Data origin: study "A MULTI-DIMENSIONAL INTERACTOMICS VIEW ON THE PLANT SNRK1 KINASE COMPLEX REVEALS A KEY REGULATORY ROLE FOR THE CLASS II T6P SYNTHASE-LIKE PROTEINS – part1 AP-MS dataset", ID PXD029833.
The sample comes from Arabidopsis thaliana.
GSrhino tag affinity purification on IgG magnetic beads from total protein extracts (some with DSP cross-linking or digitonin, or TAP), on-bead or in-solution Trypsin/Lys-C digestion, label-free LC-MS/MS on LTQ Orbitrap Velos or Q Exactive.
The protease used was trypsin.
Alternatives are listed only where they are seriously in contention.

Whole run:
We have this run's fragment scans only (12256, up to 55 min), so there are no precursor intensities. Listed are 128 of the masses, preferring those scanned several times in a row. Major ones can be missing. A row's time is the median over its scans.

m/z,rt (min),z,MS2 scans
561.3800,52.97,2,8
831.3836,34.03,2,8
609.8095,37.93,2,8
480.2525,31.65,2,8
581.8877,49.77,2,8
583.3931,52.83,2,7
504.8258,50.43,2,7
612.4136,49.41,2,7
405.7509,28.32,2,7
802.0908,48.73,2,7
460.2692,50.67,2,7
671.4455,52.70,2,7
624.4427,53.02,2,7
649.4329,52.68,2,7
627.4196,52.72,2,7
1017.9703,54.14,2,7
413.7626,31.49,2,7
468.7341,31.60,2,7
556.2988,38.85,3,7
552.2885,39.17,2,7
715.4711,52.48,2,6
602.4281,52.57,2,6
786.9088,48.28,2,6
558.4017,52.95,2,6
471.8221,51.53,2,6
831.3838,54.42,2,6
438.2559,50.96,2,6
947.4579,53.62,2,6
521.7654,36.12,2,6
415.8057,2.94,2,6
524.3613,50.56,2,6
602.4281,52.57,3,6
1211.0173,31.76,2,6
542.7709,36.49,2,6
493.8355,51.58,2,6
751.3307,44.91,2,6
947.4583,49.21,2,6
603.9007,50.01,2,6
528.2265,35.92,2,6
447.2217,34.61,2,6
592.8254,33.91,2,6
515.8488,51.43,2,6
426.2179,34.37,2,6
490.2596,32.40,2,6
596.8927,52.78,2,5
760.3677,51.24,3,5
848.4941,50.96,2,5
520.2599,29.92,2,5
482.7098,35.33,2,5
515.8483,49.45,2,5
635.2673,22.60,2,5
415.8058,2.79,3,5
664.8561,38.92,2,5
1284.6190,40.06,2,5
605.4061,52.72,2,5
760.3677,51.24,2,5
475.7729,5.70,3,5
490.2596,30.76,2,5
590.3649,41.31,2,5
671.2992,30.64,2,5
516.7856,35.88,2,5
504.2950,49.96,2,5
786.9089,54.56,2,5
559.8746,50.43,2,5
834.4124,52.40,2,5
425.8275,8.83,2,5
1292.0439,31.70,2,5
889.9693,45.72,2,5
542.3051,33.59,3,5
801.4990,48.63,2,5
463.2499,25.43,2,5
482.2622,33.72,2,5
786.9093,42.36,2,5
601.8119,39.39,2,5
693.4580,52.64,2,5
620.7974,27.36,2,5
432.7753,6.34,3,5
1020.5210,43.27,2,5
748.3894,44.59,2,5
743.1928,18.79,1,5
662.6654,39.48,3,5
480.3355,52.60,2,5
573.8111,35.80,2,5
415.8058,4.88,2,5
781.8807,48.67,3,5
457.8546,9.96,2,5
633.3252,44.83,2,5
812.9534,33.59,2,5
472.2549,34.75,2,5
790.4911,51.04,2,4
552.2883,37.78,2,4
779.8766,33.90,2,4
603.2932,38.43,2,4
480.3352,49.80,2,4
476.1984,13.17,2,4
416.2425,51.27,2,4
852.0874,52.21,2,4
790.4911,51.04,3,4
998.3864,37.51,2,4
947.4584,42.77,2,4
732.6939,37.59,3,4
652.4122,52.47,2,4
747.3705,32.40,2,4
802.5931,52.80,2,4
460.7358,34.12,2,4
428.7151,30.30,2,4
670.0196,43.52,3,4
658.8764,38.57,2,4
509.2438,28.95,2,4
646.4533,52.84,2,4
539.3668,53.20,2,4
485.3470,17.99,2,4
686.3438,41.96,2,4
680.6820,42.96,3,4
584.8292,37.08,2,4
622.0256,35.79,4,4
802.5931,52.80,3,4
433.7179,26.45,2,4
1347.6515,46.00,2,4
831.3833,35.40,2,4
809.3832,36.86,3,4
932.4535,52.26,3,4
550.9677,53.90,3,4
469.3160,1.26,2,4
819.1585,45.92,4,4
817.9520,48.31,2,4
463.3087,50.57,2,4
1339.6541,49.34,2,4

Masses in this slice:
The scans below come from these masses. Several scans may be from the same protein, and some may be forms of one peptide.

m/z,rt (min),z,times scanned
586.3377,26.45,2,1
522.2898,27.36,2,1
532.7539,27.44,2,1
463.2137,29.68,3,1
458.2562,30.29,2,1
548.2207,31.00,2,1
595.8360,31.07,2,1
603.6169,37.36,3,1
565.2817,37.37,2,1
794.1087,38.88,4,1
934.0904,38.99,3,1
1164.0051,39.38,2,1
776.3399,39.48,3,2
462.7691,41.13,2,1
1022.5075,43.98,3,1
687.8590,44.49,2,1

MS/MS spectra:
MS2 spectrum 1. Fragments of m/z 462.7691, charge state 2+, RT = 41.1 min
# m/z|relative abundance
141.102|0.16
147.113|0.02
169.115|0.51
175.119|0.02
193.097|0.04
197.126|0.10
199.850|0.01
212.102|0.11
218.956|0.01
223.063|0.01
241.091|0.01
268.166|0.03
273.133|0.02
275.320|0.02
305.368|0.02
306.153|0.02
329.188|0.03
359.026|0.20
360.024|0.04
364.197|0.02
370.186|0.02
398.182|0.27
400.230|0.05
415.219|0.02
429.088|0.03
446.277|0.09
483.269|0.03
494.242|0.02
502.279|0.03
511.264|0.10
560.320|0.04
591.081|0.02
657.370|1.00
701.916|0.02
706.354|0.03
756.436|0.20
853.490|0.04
Candidate: APVPNWLK, probability 0.99
Protein: Cyclin-like protein (At1g70620, A0A1P8AML1)
Peaks accounted for: 657.370 y5 | 398.182 PNW internal | 756.436 y6 | 141.102 a2 | 212.102 PN internal | 511.264 PNWL internal | 197.126 PV internal | 446.277 y3 | 560.320 y4 | 853.490 y7 | 329.188 y5++ | 268.166 b3 | 147.113 y1

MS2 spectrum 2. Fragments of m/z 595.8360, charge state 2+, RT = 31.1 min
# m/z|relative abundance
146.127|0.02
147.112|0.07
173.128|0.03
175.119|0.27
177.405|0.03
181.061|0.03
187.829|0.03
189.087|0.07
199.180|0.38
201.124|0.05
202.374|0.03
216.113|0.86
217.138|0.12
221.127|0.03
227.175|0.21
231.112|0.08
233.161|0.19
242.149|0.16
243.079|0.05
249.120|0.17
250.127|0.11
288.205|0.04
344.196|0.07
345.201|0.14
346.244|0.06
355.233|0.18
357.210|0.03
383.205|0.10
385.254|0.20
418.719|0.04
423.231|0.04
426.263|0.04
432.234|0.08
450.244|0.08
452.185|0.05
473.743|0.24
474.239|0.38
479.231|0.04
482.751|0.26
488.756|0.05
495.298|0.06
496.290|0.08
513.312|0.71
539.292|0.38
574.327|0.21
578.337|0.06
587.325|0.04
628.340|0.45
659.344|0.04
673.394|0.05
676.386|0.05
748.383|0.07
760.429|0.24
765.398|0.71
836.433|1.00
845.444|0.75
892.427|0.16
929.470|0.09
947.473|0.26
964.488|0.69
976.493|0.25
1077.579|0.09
Candidate: ILQAHDQPIR, probability 0.99
Protein: Flowering time control protein FY (FY, Q6NLV4)
Peaks accounted for: 836.433 y7 | 513.312 y4 | 765.398 y6 | 964.488 y8 | 628.340 y5 | 474.239 y8-NH3++ | 199.180 a2 | 539.292 y9++ | 175.119 y1 | 482.751 y8++ | 947.473 y8-NH3 | 473.743 y8-H2O++ | 227.175 b2 | 385.254 y3 | 355.233 b3 | 242.149 LQ internal | 383.205 y6++ | 1077.579 y9 | 496.290 y4-NH3 | 450.244 LQAH internal | 452.185 QAHD internal | 587.325 prec-NH3++ | 288.205 y2 | 418.719 y7++

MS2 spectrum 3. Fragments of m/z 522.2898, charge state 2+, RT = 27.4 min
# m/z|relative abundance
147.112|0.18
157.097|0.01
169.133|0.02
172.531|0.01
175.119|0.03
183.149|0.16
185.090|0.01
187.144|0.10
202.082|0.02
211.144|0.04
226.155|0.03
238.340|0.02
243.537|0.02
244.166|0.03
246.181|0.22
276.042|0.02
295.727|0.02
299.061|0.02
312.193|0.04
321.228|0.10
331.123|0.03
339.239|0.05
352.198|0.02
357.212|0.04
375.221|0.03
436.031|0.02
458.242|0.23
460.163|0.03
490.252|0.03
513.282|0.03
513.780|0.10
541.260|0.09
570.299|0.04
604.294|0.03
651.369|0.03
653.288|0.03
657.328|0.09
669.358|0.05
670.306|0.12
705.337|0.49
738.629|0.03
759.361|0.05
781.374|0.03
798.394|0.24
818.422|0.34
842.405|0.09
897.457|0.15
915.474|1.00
Candidate: KPITNDEVK, probability 0.99
Protein: GLABROUS1 enhancer-binding protein-like (GEBPL, Q9SB42)
Peaks accounted for: 915.474 y8 | 705.337 y6 | 818.422 y7 | 798.394 b7 | 458.242 y8++ | 246.181 y2 | 147.112 y1 | 183.149 PI-CO internal | 897.457 b8 | 670.306 PITNDE internal | 513.780 prec-NH3++ | 321.228 b3-H2O | 541.260 PITND internal | 669.358 b6 | 339.239 b3 | 211.144 PI internal | 312.193 PIT internal | 357.212 y3-H2O | 513.282 prec-H2O++ | 226.155 b2 | 781.374 b7-NH3 | 460.163 TNDE internal | 375.221 y3 | 331.123 TND internal | 490.252 y4 | 604.294 y5

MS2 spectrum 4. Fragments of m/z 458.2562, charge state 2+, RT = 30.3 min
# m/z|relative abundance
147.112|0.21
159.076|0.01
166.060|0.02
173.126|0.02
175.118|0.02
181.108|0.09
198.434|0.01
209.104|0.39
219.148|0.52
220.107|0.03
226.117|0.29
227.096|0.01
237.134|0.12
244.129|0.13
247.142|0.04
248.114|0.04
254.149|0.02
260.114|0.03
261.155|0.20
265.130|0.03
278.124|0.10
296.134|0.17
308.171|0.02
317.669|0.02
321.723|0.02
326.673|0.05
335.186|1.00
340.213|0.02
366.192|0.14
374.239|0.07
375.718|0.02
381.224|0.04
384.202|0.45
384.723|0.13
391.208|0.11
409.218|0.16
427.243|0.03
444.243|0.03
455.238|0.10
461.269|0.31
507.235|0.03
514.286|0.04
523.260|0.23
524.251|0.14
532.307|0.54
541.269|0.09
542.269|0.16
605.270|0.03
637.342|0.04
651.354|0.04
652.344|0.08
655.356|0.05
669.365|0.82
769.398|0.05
Candidate: FVHASLNK, probability 0.99
Protein: Flowering time control protein FY (FY, Q6NLV4)
Peaks accounted for: 335.186 y6++ | 669.365 y6 | 532.307 y5 | 219.148 a2 | 384.202 b3 | 209.104 HA internal | 461.269 y4 | 147.112 y1 | 261.155 y2 | 296.134 HAS internal | 542.269 b5 | 409.218 HASL internal | 366.192 b3-H2O | 384.723 y7++ | 244.129 y2-NH3 | 237.134 VH internal | 455.238 b4 | 278.124 HAS-H2O internal | 181.108 HA-CO internal | 652.344 y6-NH3 | 374.239 y3 | 769.398 b7 | 655.356 b6 | 326.673 y6-NH3++ | 637.342 b6-H2O | 651.354 y6-H2O | 247.142 b2 | 427.243 a4 | 444.243 y4-NH3 | 375.718 y7-H2O++ | 308.171 VHA internal | 159.076 AS internal

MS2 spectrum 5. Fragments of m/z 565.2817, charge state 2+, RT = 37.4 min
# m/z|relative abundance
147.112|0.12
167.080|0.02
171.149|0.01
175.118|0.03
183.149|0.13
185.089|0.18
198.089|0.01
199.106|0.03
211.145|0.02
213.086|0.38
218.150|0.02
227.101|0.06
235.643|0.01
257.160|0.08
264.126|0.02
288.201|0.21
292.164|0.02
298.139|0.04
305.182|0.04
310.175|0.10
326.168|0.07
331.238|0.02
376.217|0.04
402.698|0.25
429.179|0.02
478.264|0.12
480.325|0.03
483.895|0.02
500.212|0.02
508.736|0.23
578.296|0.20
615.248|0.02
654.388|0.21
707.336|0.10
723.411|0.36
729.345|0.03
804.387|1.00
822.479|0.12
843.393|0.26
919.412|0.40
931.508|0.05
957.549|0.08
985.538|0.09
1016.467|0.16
Candidate: LPDPEAMASAK, probability 0.99
Protein: Cyclin-like protein (At1g70620, A0A1P8AML1)
Peaks accounted for: 804.387 y8 | 919.412 y9 | 213.086 PD internal | 402.698 y8++ | 508.736 y10++ | 578.296 y6 | 1016.467 y10 | 183.149 a2 | 147.112 y1 | 707.336 y7 | 326.168 b3 | 227.101 PE internal | 305.182 y3 | 376.217 y4 | 298.139 PEA internal | 199.106 PE-CO internal | 500.212 PEAMA internal | 429.179 PEAM internal | 211.145 b2 | 218.150 y2

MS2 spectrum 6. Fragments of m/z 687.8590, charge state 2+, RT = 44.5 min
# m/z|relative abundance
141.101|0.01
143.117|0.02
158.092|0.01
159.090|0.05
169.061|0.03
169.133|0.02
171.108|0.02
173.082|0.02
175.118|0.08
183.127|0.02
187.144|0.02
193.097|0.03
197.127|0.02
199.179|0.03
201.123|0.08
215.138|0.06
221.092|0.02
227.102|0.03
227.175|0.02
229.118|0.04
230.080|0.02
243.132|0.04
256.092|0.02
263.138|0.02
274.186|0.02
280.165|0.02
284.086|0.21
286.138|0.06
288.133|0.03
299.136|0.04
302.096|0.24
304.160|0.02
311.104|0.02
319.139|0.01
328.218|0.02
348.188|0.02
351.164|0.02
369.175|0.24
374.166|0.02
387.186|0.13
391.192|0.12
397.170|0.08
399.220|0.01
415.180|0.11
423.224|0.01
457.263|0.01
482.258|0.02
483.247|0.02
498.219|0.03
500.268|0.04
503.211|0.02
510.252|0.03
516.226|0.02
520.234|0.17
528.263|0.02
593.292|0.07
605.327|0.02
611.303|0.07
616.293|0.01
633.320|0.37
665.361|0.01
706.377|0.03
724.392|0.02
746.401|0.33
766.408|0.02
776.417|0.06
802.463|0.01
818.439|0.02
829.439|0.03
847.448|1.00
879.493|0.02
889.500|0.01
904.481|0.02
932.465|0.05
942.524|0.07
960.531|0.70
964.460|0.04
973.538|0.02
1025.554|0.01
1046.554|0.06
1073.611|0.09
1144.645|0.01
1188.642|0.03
Candidate: EGDILTLLESER, probability 0.99
Protein: Small ribosomal subunit protein eS28z/eS28y (RPS28A, Q9SR73)
Peaks accounted for: 847.448 y7 | 960.531 y8 | 633.320 y5 | 746.401 y6 | 302.096 b3 | 284.086 b3-H2O | 520.234 y4 | 387.186 a4 | 391.192 y3 | 415.180 b4 | 1073.611 y9 | 201.123 DI-CO internal | 397.170 b4-H2O | 175.118 y1 | 611.303 b6-H2O | 942.524 y8-H2O | 215.138 LT internal | 286.138 GDI internal | 500.268 a5 | 243.132 LE internal | 229.118 DI internal | 169.061 b2-H2O | 510.252 b5-H2O | 199.179 IL-CO internal | 1188.642 y10 | 829.439 y7-H2O | 197.127 LT-H2O internal | 227.175 IL internal | 187.144 LT-CO internal | 528.263 b5 | 503.211 y4-NH3 | 374.166 y3-NH3 | 304.160 y2 | 457.263 TLLE internal | 399.220 GDIL internal | 616.293 y5-NH3 | 158.092 y1-NH3
Likely also present: IPATIITGFLGSGK, charge 2, m/z 687.90; its peaks: 348.188 y4 | 665.361 y7 | 766.408 y8 | 879.493 y9

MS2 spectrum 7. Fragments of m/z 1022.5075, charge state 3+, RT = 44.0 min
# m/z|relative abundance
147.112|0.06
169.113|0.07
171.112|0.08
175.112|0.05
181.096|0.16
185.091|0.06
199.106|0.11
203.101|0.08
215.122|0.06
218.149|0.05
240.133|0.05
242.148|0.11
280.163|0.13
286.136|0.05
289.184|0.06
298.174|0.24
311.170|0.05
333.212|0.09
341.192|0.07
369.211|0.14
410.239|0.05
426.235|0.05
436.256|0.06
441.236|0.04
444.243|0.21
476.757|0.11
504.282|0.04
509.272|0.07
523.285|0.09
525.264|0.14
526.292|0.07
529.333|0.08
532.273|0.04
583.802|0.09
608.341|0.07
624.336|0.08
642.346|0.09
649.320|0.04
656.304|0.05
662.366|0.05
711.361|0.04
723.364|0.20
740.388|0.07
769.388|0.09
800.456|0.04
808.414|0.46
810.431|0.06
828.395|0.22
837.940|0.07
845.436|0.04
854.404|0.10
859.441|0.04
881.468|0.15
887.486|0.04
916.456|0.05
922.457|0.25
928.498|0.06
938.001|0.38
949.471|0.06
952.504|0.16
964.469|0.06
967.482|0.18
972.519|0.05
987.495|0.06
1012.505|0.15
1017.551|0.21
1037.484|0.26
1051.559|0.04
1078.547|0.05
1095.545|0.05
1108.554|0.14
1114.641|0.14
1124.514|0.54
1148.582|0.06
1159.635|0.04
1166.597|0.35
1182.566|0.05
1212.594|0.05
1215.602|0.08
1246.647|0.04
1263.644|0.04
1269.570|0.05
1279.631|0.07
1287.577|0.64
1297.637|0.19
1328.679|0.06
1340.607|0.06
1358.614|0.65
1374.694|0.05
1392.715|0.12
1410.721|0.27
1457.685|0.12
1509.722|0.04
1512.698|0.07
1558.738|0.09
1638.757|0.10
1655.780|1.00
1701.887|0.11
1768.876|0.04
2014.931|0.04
Candidate: TTLQPTPAAAVDMLPTVAYSDNPSTSFAAK, probability 0.99
Protein: Flowering time control protein FY (FY, Q6NLV4)
Peaks accounted for: 1655.780 y16 | 1358.614 y13 | 1287.577 y12 | 1124.514 y11 | 808.414 y8 | 1166.597 b12 | 1410.721 b14 | 1037.484 y10 | 922.457 y9 | 298.174 b3-H2O | 828.395 y16++ | 444.243 b4 | 1297.637 b13 | 952.504 b10 | 181.096 PT-H2O internal | 881.468 b9 | 369.211 PTVA internal | 525.264 PAAAVD internal | 1392.715 b14-H2O | 1457.685 y14 | 199.106 PT internal | 242.148 LQ internal | 1638.757 y16-NH3 | 1558.738 y15 | 523.285 y5 | 642.346 b6 | 203.101 b2 | 624.336 y6 | 171.112 AV internal | 1279.631 b13-H2O | 509.272 PTPAAA internal | 1340.607 y13-H2O | 436.256 y4 | 289.184 y3 | 147.112 y1 | 185.091 b2-H2O | 1148.582 b12-H2O | 810.431 b8 | 311.170 PAAA internal | 1212.594 y24++ | 1269.570 y12-H2O | 218.149 y2 | 240.133 PAA internal | 286.136 AVD internal | 410.239 PAAAV internal | 426.235 b4-H2O | 1768.876 y17 | 711.361 y7 | 2014.931 y19 | 532.273 PTVAY internal

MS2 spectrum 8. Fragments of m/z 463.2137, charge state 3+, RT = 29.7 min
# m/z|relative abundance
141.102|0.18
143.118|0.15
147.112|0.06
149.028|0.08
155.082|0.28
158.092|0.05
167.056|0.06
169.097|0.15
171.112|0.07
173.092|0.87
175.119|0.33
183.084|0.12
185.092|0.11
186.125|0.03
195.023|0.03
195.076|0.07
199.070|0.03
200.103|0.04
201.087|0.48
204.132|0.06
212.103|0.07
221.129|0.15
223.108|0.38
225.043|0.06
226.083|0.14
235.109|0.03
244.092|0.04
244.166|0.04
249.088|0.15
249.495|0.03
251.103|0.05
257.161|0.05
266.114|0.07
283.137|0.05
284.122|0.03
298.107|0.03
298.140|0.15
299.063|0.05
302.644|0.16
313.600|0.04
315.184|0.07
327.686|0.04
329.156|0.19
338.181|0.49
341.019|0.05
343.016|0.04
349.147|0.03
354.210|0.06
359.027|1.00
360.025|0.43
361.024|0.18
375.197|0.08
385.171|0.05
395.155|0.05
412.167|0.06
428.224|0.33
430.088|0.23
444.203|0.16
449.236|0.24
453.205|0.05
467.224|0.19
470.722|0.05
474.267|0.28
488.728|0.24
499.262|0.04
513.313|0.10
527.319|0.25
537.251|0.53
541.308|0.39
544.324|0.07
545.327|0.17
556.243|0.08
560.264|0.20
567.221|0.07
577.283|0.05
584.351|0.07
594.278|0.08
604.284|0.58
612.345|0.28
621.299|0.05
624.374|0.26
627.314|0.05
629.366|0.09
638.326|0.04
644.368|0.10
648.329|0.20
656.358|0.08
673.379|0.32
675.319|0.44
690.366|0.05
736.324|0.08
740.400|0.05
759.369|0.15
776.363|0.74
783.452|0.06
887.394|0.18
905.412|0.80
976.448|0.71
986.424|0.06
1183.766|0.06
Candidate: AENPAETAHEYR, probability 0.99
Protein: Uridine 5'-monophosphate synthase (PYRE-F, Q42586)
Peaks accounted for: 173.092 a2 | 905.412 y7 | 776.363 y6 | 976.448 y8 | 604.284 y4 | 537.251 y9++ | 338.181 y2 | 201.087 b2 | 675.319 y5 | 175.119 y1 | 488.728 y8++ | 329.156 y5-H2O++ | 467.224 y3 | 887.394 y7-H2O | 141.102 PA-CO internal | 302.644 y4++ | 444.203 y7-H2O++ | 169.097 PA internal | 298.140 PAE internal | 226.083 EN-H2O internal | 594.278 y10++ | 212.103 NP internal | 158.092 y1-NH3 | 283.137 NPA internal | 453.205 y7++ | 395.155 b4-NH3 | 244.092 EN internal | 298.107 b3-NH3

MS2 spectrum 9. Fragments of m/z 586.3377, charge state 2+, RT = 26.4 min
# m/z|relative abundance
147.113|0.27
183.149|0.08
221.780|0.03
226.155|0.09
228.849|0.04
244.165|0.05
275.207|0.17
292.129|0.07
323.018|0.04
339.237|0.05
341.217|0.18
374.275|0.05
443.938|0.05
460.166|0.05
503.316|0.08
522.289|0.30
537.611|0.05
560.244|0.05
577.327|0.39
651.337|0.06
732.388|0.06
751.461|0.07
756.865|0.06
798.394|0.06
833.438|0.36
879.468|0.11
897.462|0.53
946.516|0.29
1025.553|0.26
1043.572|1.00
Compared with scan 3, the neutral mass is about 128.10 Da heavier. Recurring here: scan 3's b2, b3, b7, b8 and y1. Moved by the same mass: that scan's y2 to 374.275 (y3 here), y3 to 503.316 (y4 here), y5 to 732.388 (y6 here), y6 to 833.438 (y7 here), y7 to 946.516 (y8 here).
Candidate: KPITNDEVKK, probability 0.99
Protein: GLABROUS1 enhancer-binding protein-like (GEBPL, Q9SB42)
Peaks accounted for: 1043.572 y9 | 897.462 b8 | 577.327 prec-H2O++ | 833.438 y7 | 522.289 y9++ | 946.516 y8 | 147.113 y1 | 1025.553 b9 | 275.207 y2 | 226.155 b2 | 503.316 y4 | 798.394 b7 | 732.388 y6 | 651.337 b6-H2O | 460.166 TNDE internal | 374.275 y3 | 339.237 b3

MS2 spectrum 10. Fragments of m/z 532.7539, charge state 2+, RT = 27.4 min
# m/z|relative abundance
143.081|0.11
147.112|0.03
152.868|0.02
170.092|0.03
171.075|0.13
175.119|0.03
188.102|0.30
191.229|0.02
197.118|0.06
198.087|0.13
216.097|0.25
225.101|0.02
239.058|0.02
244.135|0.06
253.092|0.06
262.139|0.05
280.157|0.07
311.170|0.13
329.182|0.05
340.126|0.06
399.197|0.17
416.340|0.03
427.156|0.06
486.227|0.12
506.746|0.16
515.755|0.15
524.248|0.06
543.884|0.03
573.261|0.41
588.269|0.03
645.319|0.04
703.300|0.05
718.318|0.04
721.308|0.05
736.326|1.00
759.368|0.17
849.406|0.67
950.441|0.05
Candidate: NTLYSSHDK, probability 0.99
Protein: Cyclin-like protein (At1g70620, A0A1P8AML1)
Peaks accounted for: 736.326 y6 | 849.406 y7 | 573.261 y5 | 188.102 a2 | 216.097 b2 | 399.197 y3 | 311.170 b3-H2O | 198.087 b2-H2O | 486.227 y4 | 253.092 HD internal | 427.156 SSHD internal | 340.126 SHD internal | 329.182 b3 | 262.139 y2 | 950.441 y8 | 718.318 y6-H2O | 147.112 y1

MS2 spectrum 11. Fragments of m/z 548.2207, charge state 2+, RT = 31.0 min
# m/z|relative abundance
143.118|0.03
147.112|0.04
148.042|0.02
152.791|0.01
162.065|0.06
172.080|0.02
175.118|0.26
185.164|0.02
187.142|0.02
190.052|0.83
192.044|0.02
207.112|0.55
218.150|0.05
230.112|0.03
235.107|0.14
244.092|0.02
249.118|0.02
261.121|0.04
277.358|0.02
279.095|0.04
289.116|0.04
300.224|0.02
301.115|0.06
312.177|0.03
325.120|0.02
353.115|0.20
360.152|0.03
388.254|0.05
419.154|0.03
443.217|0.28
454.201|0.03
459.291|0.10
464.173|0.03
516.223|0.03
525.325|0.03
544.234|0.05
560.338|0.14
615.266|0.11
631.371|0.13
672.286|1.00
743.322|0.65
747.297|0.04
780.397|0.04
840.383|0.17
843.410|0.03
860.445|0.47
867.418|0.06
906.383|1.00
Candidate: (ac)-M(ox)YAGGDMHR, probability 0.99
Protein: Flowering time control protein FY (FY, Q6NLV4)
Peaks accounted for: 672.286 y6 | 906.383 y8 | 190.052 b1 | 743.322 y7 | 207.112 YA-CO internal | 443.217 y3 | 175.118 y1 | 353.115 b2 | 235.107 YA internal | 615.266 y5 | 301.115 AGGD internal | 289.116 b2-CH4SO | 312.177 y2 | 516.223 prec-CH4SO++ | 360.152 b3-CH4SO | 325.120 a2

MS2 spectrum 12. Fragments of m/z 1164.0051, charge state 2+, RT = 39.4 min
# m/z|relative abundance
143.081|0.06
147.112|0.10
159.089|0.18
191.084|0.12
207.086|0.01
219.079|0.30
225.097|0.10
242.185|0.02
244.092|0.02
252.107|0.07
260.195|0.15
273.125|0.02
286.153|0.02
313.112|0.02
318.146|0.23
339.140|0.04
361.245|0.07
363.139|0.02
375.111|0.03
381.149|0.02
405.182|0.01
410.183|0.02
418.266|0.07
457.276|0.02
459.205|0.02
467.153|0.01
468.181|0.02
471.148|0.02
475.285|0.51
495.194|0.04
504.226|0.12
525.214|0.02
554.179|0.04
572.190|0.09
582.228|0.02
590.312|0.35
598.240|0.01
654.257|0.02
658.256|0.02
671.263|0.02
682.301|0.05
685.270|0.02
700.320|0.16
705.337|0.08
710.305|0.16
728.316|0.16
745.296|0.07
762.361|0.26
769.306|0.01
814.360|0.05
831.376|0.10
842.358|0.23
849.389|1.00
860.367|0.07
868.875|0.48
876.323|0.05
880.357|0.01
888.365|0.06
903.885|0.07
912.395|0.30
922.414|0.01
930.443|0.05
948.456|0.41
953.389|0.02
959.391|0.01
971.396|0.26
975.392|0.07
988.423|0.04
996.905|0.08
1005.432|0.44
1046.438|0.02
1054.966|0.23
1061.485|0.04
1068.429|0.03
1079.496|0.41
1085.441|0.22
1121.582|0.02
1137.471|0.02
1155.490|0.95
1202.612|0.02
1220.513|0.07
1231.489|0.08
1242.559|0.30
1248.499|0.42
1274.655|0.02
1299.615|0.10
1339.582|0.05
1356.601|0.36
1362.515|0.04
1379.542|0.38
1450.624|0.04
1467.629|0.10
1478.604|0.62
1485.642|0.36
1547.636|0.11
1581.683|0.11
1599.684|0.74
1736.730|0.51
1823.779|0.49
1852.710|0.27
Candidate: SMVWSHNENYMVSGDDGGTLK, probability 0.99
Protein: Flowering time control protein FY (FY, Q6NLV4)
Peaks accounted for: 849.389 y9 | 1155.490 prec-NH3++ | 1599.684 y15 | 1478.604 b12 | 475.285 y5 | 1736.730 y16 | 1823.779 y17 | 868.875 y16++ | 1005.432 y18++ | 1248.499 b10 | 948.456 y10 | 1079.496 y11 | 1379.542 b11 | 1485.642 y14 | 1356.601 y13 | 590.312 y6 | 219.079 b2 | 912.395 y17++ | 1242.559 y12 | 1852.710 b16 | 971.396 b8 | 762.361 y8 | 318.146 b3 | 1054.966 y19++ | 842.358 b7 | 1085.441 b9 | 159.089 Imm-W | 700.320 a6 | 728.316 b6 | 710.305 b6-H2O | 260.195 y2 | 191.084 a2 | 504.226 b4 | 1581.683 y15-H2O | 1547.636 b13-H2O | 225.097 SH internal | 831.376 y9-H2O | 1467.629 y14-H2O | 147.112 y1 | 705.337 y7 | 361.245 y3 | 860.367 y16-NH3++ | 1220.513 a10 | 252.107 HN internal | 418.266 y4 | 903.885 y17-NH3++ | 1339.582 y13-NH3 | 814.360 a7 | 930.443 y10-H2O | 1061.485 y11-H2O | 495.194 HNEN internal | 1362.515 b11-NH3 | 339.140 SHN internal | 1450.624 a12 | 375.111 SGDD internal | 381.149 HNE internal | 468.181 SHNE internal | 457.276 y5-H2O | 363.139 HNE-H2O internal | 244.092 NE internal | 286.153 VW internal | 525.214 WSHN internal | 242.185 y2-H2O | 953.389 b8-H2O | 207.086 SH-H2O internal

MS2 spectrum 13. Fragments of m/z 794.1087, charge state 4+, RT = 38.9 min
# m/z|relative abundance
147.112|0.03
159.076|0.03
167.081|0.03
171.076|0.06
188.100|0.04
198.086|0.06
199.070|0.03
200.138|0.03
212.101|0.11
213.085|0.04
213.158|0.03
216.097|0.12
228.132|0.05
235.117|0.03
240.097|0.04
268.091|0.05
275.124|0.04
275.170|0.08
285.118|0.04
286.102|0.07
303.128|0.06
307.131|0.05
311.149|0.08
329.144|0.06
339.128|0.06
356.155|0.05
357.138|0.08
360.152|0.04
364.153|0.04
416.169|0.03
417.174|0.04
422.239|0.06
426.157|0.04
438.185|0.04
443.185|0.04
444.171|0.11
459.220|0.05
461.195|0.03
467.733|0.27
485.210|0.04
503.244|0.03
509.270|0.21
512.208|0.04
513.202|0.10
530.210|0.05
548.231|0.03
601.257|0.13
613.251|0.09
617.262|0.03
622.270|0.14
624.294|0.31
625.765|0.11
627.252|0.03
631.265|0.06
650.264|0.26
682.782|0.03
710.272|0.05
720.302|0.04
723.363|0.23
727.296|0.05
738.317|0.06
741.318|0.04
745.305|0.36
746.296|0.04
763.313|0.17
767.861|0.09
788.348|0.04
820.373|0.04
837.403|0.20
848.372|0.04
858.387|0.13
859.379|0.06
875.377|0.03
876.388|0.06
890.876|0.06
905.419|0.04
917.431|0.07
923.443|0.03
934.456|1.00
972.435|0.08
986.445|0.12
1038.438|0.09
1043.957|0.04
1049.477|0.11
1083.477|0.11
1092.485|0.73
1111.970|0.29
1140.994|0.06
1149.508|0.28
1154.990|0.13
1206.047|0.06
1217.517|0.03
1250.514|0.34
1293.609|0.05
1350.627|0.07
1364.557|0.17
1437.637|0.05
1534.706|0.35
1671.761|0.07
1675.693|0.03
Candidate: QSSASSTNINPDYHHPSGPFDPNVDSFGAK, probability 0.99
Protein: Flowering time control protein FY (FY, Q6NLV4)
Peaks accounted for: 934.456 y9 | 1092.485 y20++ | 745.305 b8-H2O | 1534.706 y15 | 624.294 y6 | 1111.970 b21-NH3++ | 1149.508 y21++ | 467.733 y9++ | 650.264 PDYHH internal | 723.363 y7 | 509.270 y5 | 837.403 y8 | 763.313 b8 | 601.257 PSGPFD internal | 858.387 b9-H2O | 986.445 y18++ | 216.097 b2 | 1083.477 y20-H2O++ | 444.171 b5-NH3 | 1049.477 y10 | 212.101 NP internal | 513.202 PDYH internal | 767.861 y15++ | 275.170 y3 | 357.138 b4-NH3 | 972.435 b10-H2O | 1350.627 y13 | 286.102 b3-NH3 | 917.431 y9-NH3 | 1671.761 y16 | 303.128 b3 | 422.239 y4 | 1140.994 y21-NH3++ | 631.265 b7-H2O | 198.086 b2-H2O | 1206.047 y22++ | 329.144 NVD internal | 859.379 b9-NH3 | 1293.609 y12 | 228.132 NI internal | 530.210 b6-H2O | 356.155 b4-H2O | 459.220 y9-NH3++ | 188.100 a2 | 443.185 b5-H2O | 438.185 YHH internal | 360.152 PFD internal | 1043.957 y19++ | 213.085 PD internal | 417.174 GPFD internal | 285.118 b3-H2O | 746.296 b8-NH3 | 275.124 HH internal | 820.373 y8-NH3 | 200.138 y2-H2O | 1217.517 b23-NH3++ | 461.195 b5 | 235.117 HP internal | 199.070 b2-NH3 | 147.112 y1 | 159.076 SA internal | 548.231 b6

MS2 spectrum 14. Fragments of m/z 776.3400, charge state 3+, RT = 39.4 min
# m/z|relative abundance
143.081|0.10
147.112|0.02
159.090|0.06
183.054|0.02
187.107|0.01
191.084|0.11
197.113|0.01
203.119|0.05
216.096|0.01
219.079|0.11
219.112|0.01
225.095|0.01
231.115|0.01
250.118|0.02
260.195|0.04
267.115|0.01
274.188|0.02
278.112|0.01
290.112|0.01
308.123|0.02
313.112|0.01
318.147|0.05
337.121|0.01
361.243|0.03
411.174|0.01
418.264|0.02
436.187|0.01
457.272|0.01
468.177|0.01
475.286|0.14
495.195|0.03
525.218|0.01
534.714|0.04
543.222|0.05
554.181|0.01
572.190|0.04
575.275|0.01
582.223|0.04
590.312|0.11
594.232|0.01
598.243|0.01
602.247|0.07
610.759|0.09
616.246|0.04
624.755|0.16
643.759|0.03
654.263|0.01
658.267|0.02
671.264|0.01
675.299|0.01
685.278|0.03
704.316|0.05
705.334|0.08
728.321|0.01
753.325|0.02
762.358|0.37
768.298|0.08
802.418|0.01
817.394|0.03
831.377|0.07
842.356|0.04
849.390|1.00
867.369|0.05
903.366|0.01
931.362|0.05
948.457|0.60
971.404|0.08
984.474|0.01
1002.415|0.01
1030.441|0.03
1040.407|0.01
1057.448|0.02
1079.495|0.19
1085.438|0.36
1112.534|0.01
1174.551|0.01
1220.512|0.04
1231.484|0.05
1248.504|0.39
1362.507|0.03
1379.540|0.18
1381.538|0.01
The same neutral mass as scan 12, at another charge and at about the same time. Shared peaks include scan 12's y4, y5, y6, y7, y8, y9, y10 and y11.
Candidate: SMVWSHNENYMVSGDDGGTLK, probability 0.99
Protein: Flowering time control protein FY (FY, Q6NLV4)
Peaks accounted for: 849.390 y9 | 948.457 y10 | 1248.504 b10 | 762.358 y8 | 1085.438 b9 | 1079.495 y11 | 1379.540 b11 | 624.755 b10++ | 475.286 y5 | 590.312 y6 | 191.084 a2 | 219.079 b2 | 971.404 b8 | 705.334 y7 | 831.377 y9-H2O | 159.090 Imm-W | 318.147 b3 | 1231.484 b10-NH3 | 203.119 MV-CO internal | 543.222 b9++ | 1220.512 a10 | 616.246 b10-NH3++ | 534.714 b9-NH3++ | 842.356 b7 | 260.195 y2 | 1362.507 b11-NH3 | 361.243 y3 | 495.195 HNEN internal | 147.112 y1 | 418.264 y4 | 1057.448 a9 | 250.118 NY-CO internal | 278.112 NY internal | 216.096 GGT internal | 411.174 WSH internal | 728.321 b6 | 525.218 WSHN internal | 231.115 MV internal | 187.107 VS internal | 457.272 y5-H2O

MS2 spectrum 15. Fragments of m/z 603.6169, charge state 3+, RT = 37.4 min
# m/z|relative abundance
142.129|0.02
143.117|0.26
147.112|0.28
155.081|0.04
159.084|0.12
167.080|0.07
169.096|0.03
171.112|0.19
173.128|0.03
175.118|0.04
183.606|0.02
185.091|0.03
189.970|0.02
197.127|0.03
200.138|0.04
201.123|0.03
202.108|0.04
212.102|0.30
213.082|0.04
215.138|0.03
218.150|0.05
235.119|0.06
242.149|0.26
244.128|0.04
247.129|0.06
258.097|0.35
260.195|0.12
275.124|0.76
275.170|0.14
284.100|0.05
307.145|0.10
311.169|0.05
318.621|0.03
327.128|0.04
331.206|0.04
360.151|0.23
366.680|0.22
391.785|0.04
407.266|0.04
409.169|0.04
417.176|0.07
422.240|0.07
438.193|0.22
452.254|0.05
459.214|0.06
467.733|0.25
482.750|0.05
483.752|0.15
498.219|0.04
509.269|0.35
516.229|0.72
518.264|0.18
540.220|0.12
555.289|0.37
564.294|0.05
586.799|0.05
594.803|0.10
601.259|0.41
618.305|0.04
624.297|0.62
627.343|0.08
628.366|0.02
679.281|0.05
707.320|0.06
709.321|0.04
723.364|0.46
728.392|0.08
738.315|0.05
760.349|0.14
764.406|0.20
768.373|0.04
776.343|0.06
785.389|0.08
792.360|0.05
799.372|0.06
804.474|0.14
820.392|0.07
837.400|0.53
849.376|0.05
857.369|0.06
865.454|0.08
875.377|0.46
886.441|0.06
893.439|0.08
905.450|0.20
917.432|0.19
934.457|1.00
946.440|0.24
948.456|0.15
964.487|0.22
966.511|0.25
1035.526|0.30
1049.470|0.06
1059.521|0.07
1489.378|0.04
Compared with scan 13, the neutral mass is about 1364.58 Da lighter. Recurring here: that scan's y3, y4, y5, y6, y7, y8, y9 and y9++.
Candidate: HHPSGPFDPNVDSFGAK, probability 0.99
Protein: Flowering time control protein FY (FY, Q6NLV4)
Peaks accounted for: 934.457 y9 | 275.124 b2 | 516.229 b5 | 624.297 y6 | 837.400 y8 | 723.364 y7 | 875.377 b8 | 601.259 PSGPFD internal | 509.269 y5 | 212.102 PN internal | 147.112 y1 | 467.733 y9++ | 360.151 PFD internal | 438.193 b8++ | 917.432 y9-NH3 | 760.349 b7 | 275.170 y3 | 307.145 b6++ | 167.080 PS-H2O internal | 422.240 y4 | 417.176 GPFD internal | 247.129 a2 | 459.214 b4 | 235.119 HP internal | 857.369 b8-H2O | 218.150 y2 | 311.169 PNV internal | 498.219 b5-H2O | 200.138 y2-H2O | 327.128 DPN internal | 155.081 GP internal | 185.091 PS internal | 201.123 y2-NH3

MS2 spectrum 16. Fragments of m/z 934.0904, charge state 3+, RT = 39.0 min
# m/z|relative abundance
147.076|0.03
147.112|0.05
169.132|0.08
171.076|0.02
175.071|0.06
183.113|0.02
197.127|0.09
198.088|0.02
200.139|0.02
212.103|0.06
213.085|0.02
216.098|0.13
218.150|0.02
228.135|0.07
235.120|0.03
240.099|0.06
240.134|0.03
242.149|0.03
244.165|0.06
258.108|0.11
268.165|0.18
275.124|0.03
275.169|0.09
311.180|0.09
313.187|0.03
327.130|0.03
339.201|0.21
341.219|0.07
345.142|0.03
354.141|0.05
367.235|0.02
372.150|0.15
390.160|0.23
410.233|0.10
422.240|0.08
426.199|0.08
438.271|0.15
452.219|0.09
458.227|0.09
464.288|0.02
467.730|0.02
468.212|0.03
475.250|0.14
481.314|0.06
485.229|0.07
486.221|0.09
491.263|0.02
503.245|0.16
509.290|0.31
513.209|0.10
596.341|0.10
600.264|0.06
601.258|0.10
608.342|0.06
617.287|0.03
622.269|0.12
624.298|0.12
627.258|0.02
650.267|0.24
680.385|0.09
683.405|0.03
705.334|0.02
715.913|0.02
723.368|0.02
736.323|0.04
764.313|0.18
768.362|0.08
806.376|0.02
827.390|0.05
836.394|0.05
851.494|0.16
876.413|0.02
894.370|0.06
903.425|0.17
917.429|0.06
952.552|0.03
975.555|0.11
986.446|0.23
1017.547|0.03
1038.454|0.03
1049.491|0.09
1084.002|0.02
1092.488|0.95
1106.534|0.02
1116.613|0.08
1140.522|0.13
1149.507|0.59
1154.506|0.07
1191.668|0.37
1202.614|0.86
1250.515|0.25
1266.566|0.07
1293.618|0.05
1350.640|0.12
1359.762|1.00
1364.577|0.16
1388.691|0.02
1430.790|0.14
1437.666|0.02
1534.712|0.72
Relative to scan 13, this peptide measures about 373.16 Da lighter. Shared peaks include that scan's y9++, y10, y12, y13, y15, y18++, y20++ and y21++. Moved by the same mass: scan 13's b6 to 175.071 (b2 here), b8 to 390.160 (b4 here).
Candidate: SSTNINPDYHHPSGPFDPNVDSFGAK, probability 0.99
Protein: Flowering time control protein FY (FY, Q6NLV4)
Peaks accounted for: 1092.488 y20++ | 1534.712 y15 | 1149.507 y21++ | 650.267 PDYHH internal | 986.446 y18++ | 390.160 b4 | 503.245 b5 | 372.150 b4-H2O | 475.250 a5 | 1140.522 y21-H2O++ | 624.298 y6 | 1350.640 y13 | 258.108 b3-H2O | 601.258 PSGPFD internal | 513.209 PDYH internal | 1049.491 y10 | 275.169 y3 | 486.221 b5-NH3 | 426.199 DPNV internal | 422.240 y4 | 1266.566 b11 | 485.229 b5-H2O | 175.071 b2 | 917.429 y9-NH3 | 600.264 b6-NH3 | 836.394 y16++ | 1293.618 y12 | 147.112 y1 | 827.390 y16-H2O++ | 327.130 NPD internal | 617.287 b6 | 147.076 a2 | 491.263 y5-H2O | 200.139 y2-H2O | 1437.666 y14 | 723.368 y7 | 467.730 y9++ | 218.150 y2

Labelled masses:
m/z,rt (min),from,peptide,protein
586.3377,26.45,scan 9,KPITNDEVKK,GEBPL
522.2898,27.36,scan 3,KPITNDEVK,GEBPL
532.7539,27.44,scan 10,NTLYSSHDK,Cyclin-like protein (A0A1P8AML1)
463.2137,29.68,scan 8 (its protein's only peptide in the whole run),AENPAETAHEYR,PYRE-F (rests on one peptide)
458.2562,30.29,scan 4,FVHASLNK,FY
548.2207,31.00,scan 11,(ac)-M(ox)YAGGDMHR,FY
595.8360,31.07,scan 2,ILQAHDQPIR,FY
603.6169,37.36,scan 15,HHPSGPFDPNVDSFGAK,FY
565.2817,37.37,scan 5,LPDPEAMASAK,Cyclin-like protein (A0A1P8AML1)
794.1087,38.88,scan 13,QSSASSTNINPDYHHPSGPFDPNVDSFGAK,FY
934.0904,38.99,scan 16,SSTNINPDYHHPSGPFDPNVDSFGAK,FY
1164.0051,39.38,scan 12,SMVWSHNENYMVSGDDGGTLK,FY
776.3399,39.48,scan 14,SMVWSHNENYMVSGDDGGTLK,FY
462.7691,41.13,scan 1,APVPNWLK,Cyclin-like protein (A0A1P8AML1)
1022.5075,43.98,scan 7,TTLQPTPAAAVDMLPTVAYSDNPSTSFAAK,FY
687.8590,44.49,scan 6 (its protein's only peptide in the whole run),EGDILTLLESER,RPS28A (rests on one peptide)

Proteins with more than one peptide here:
- Scans 1, 5 and 10: 3 peptides of Cyclin-like protein (At1g70620, A0A1P8AML1). These scans cover residues 106-113, 310-320 and 605-613 of its 630 residues.
- Scans 2, 4, 7, 11, 12, 13, 14, 15 and 16: 8 peptides of Flowering time control protein FY (FY, Q6NLV4). These scans cover residues 1-9, 21-50, 84-121 and 160-190 of its 647 residues.
- Scans 3 and 9: 2 peptides of GLABROUS1 enhancer-binding protein-like (GEBPL, Q9SB42). These scans cover residues 122-131 of its 368 residues.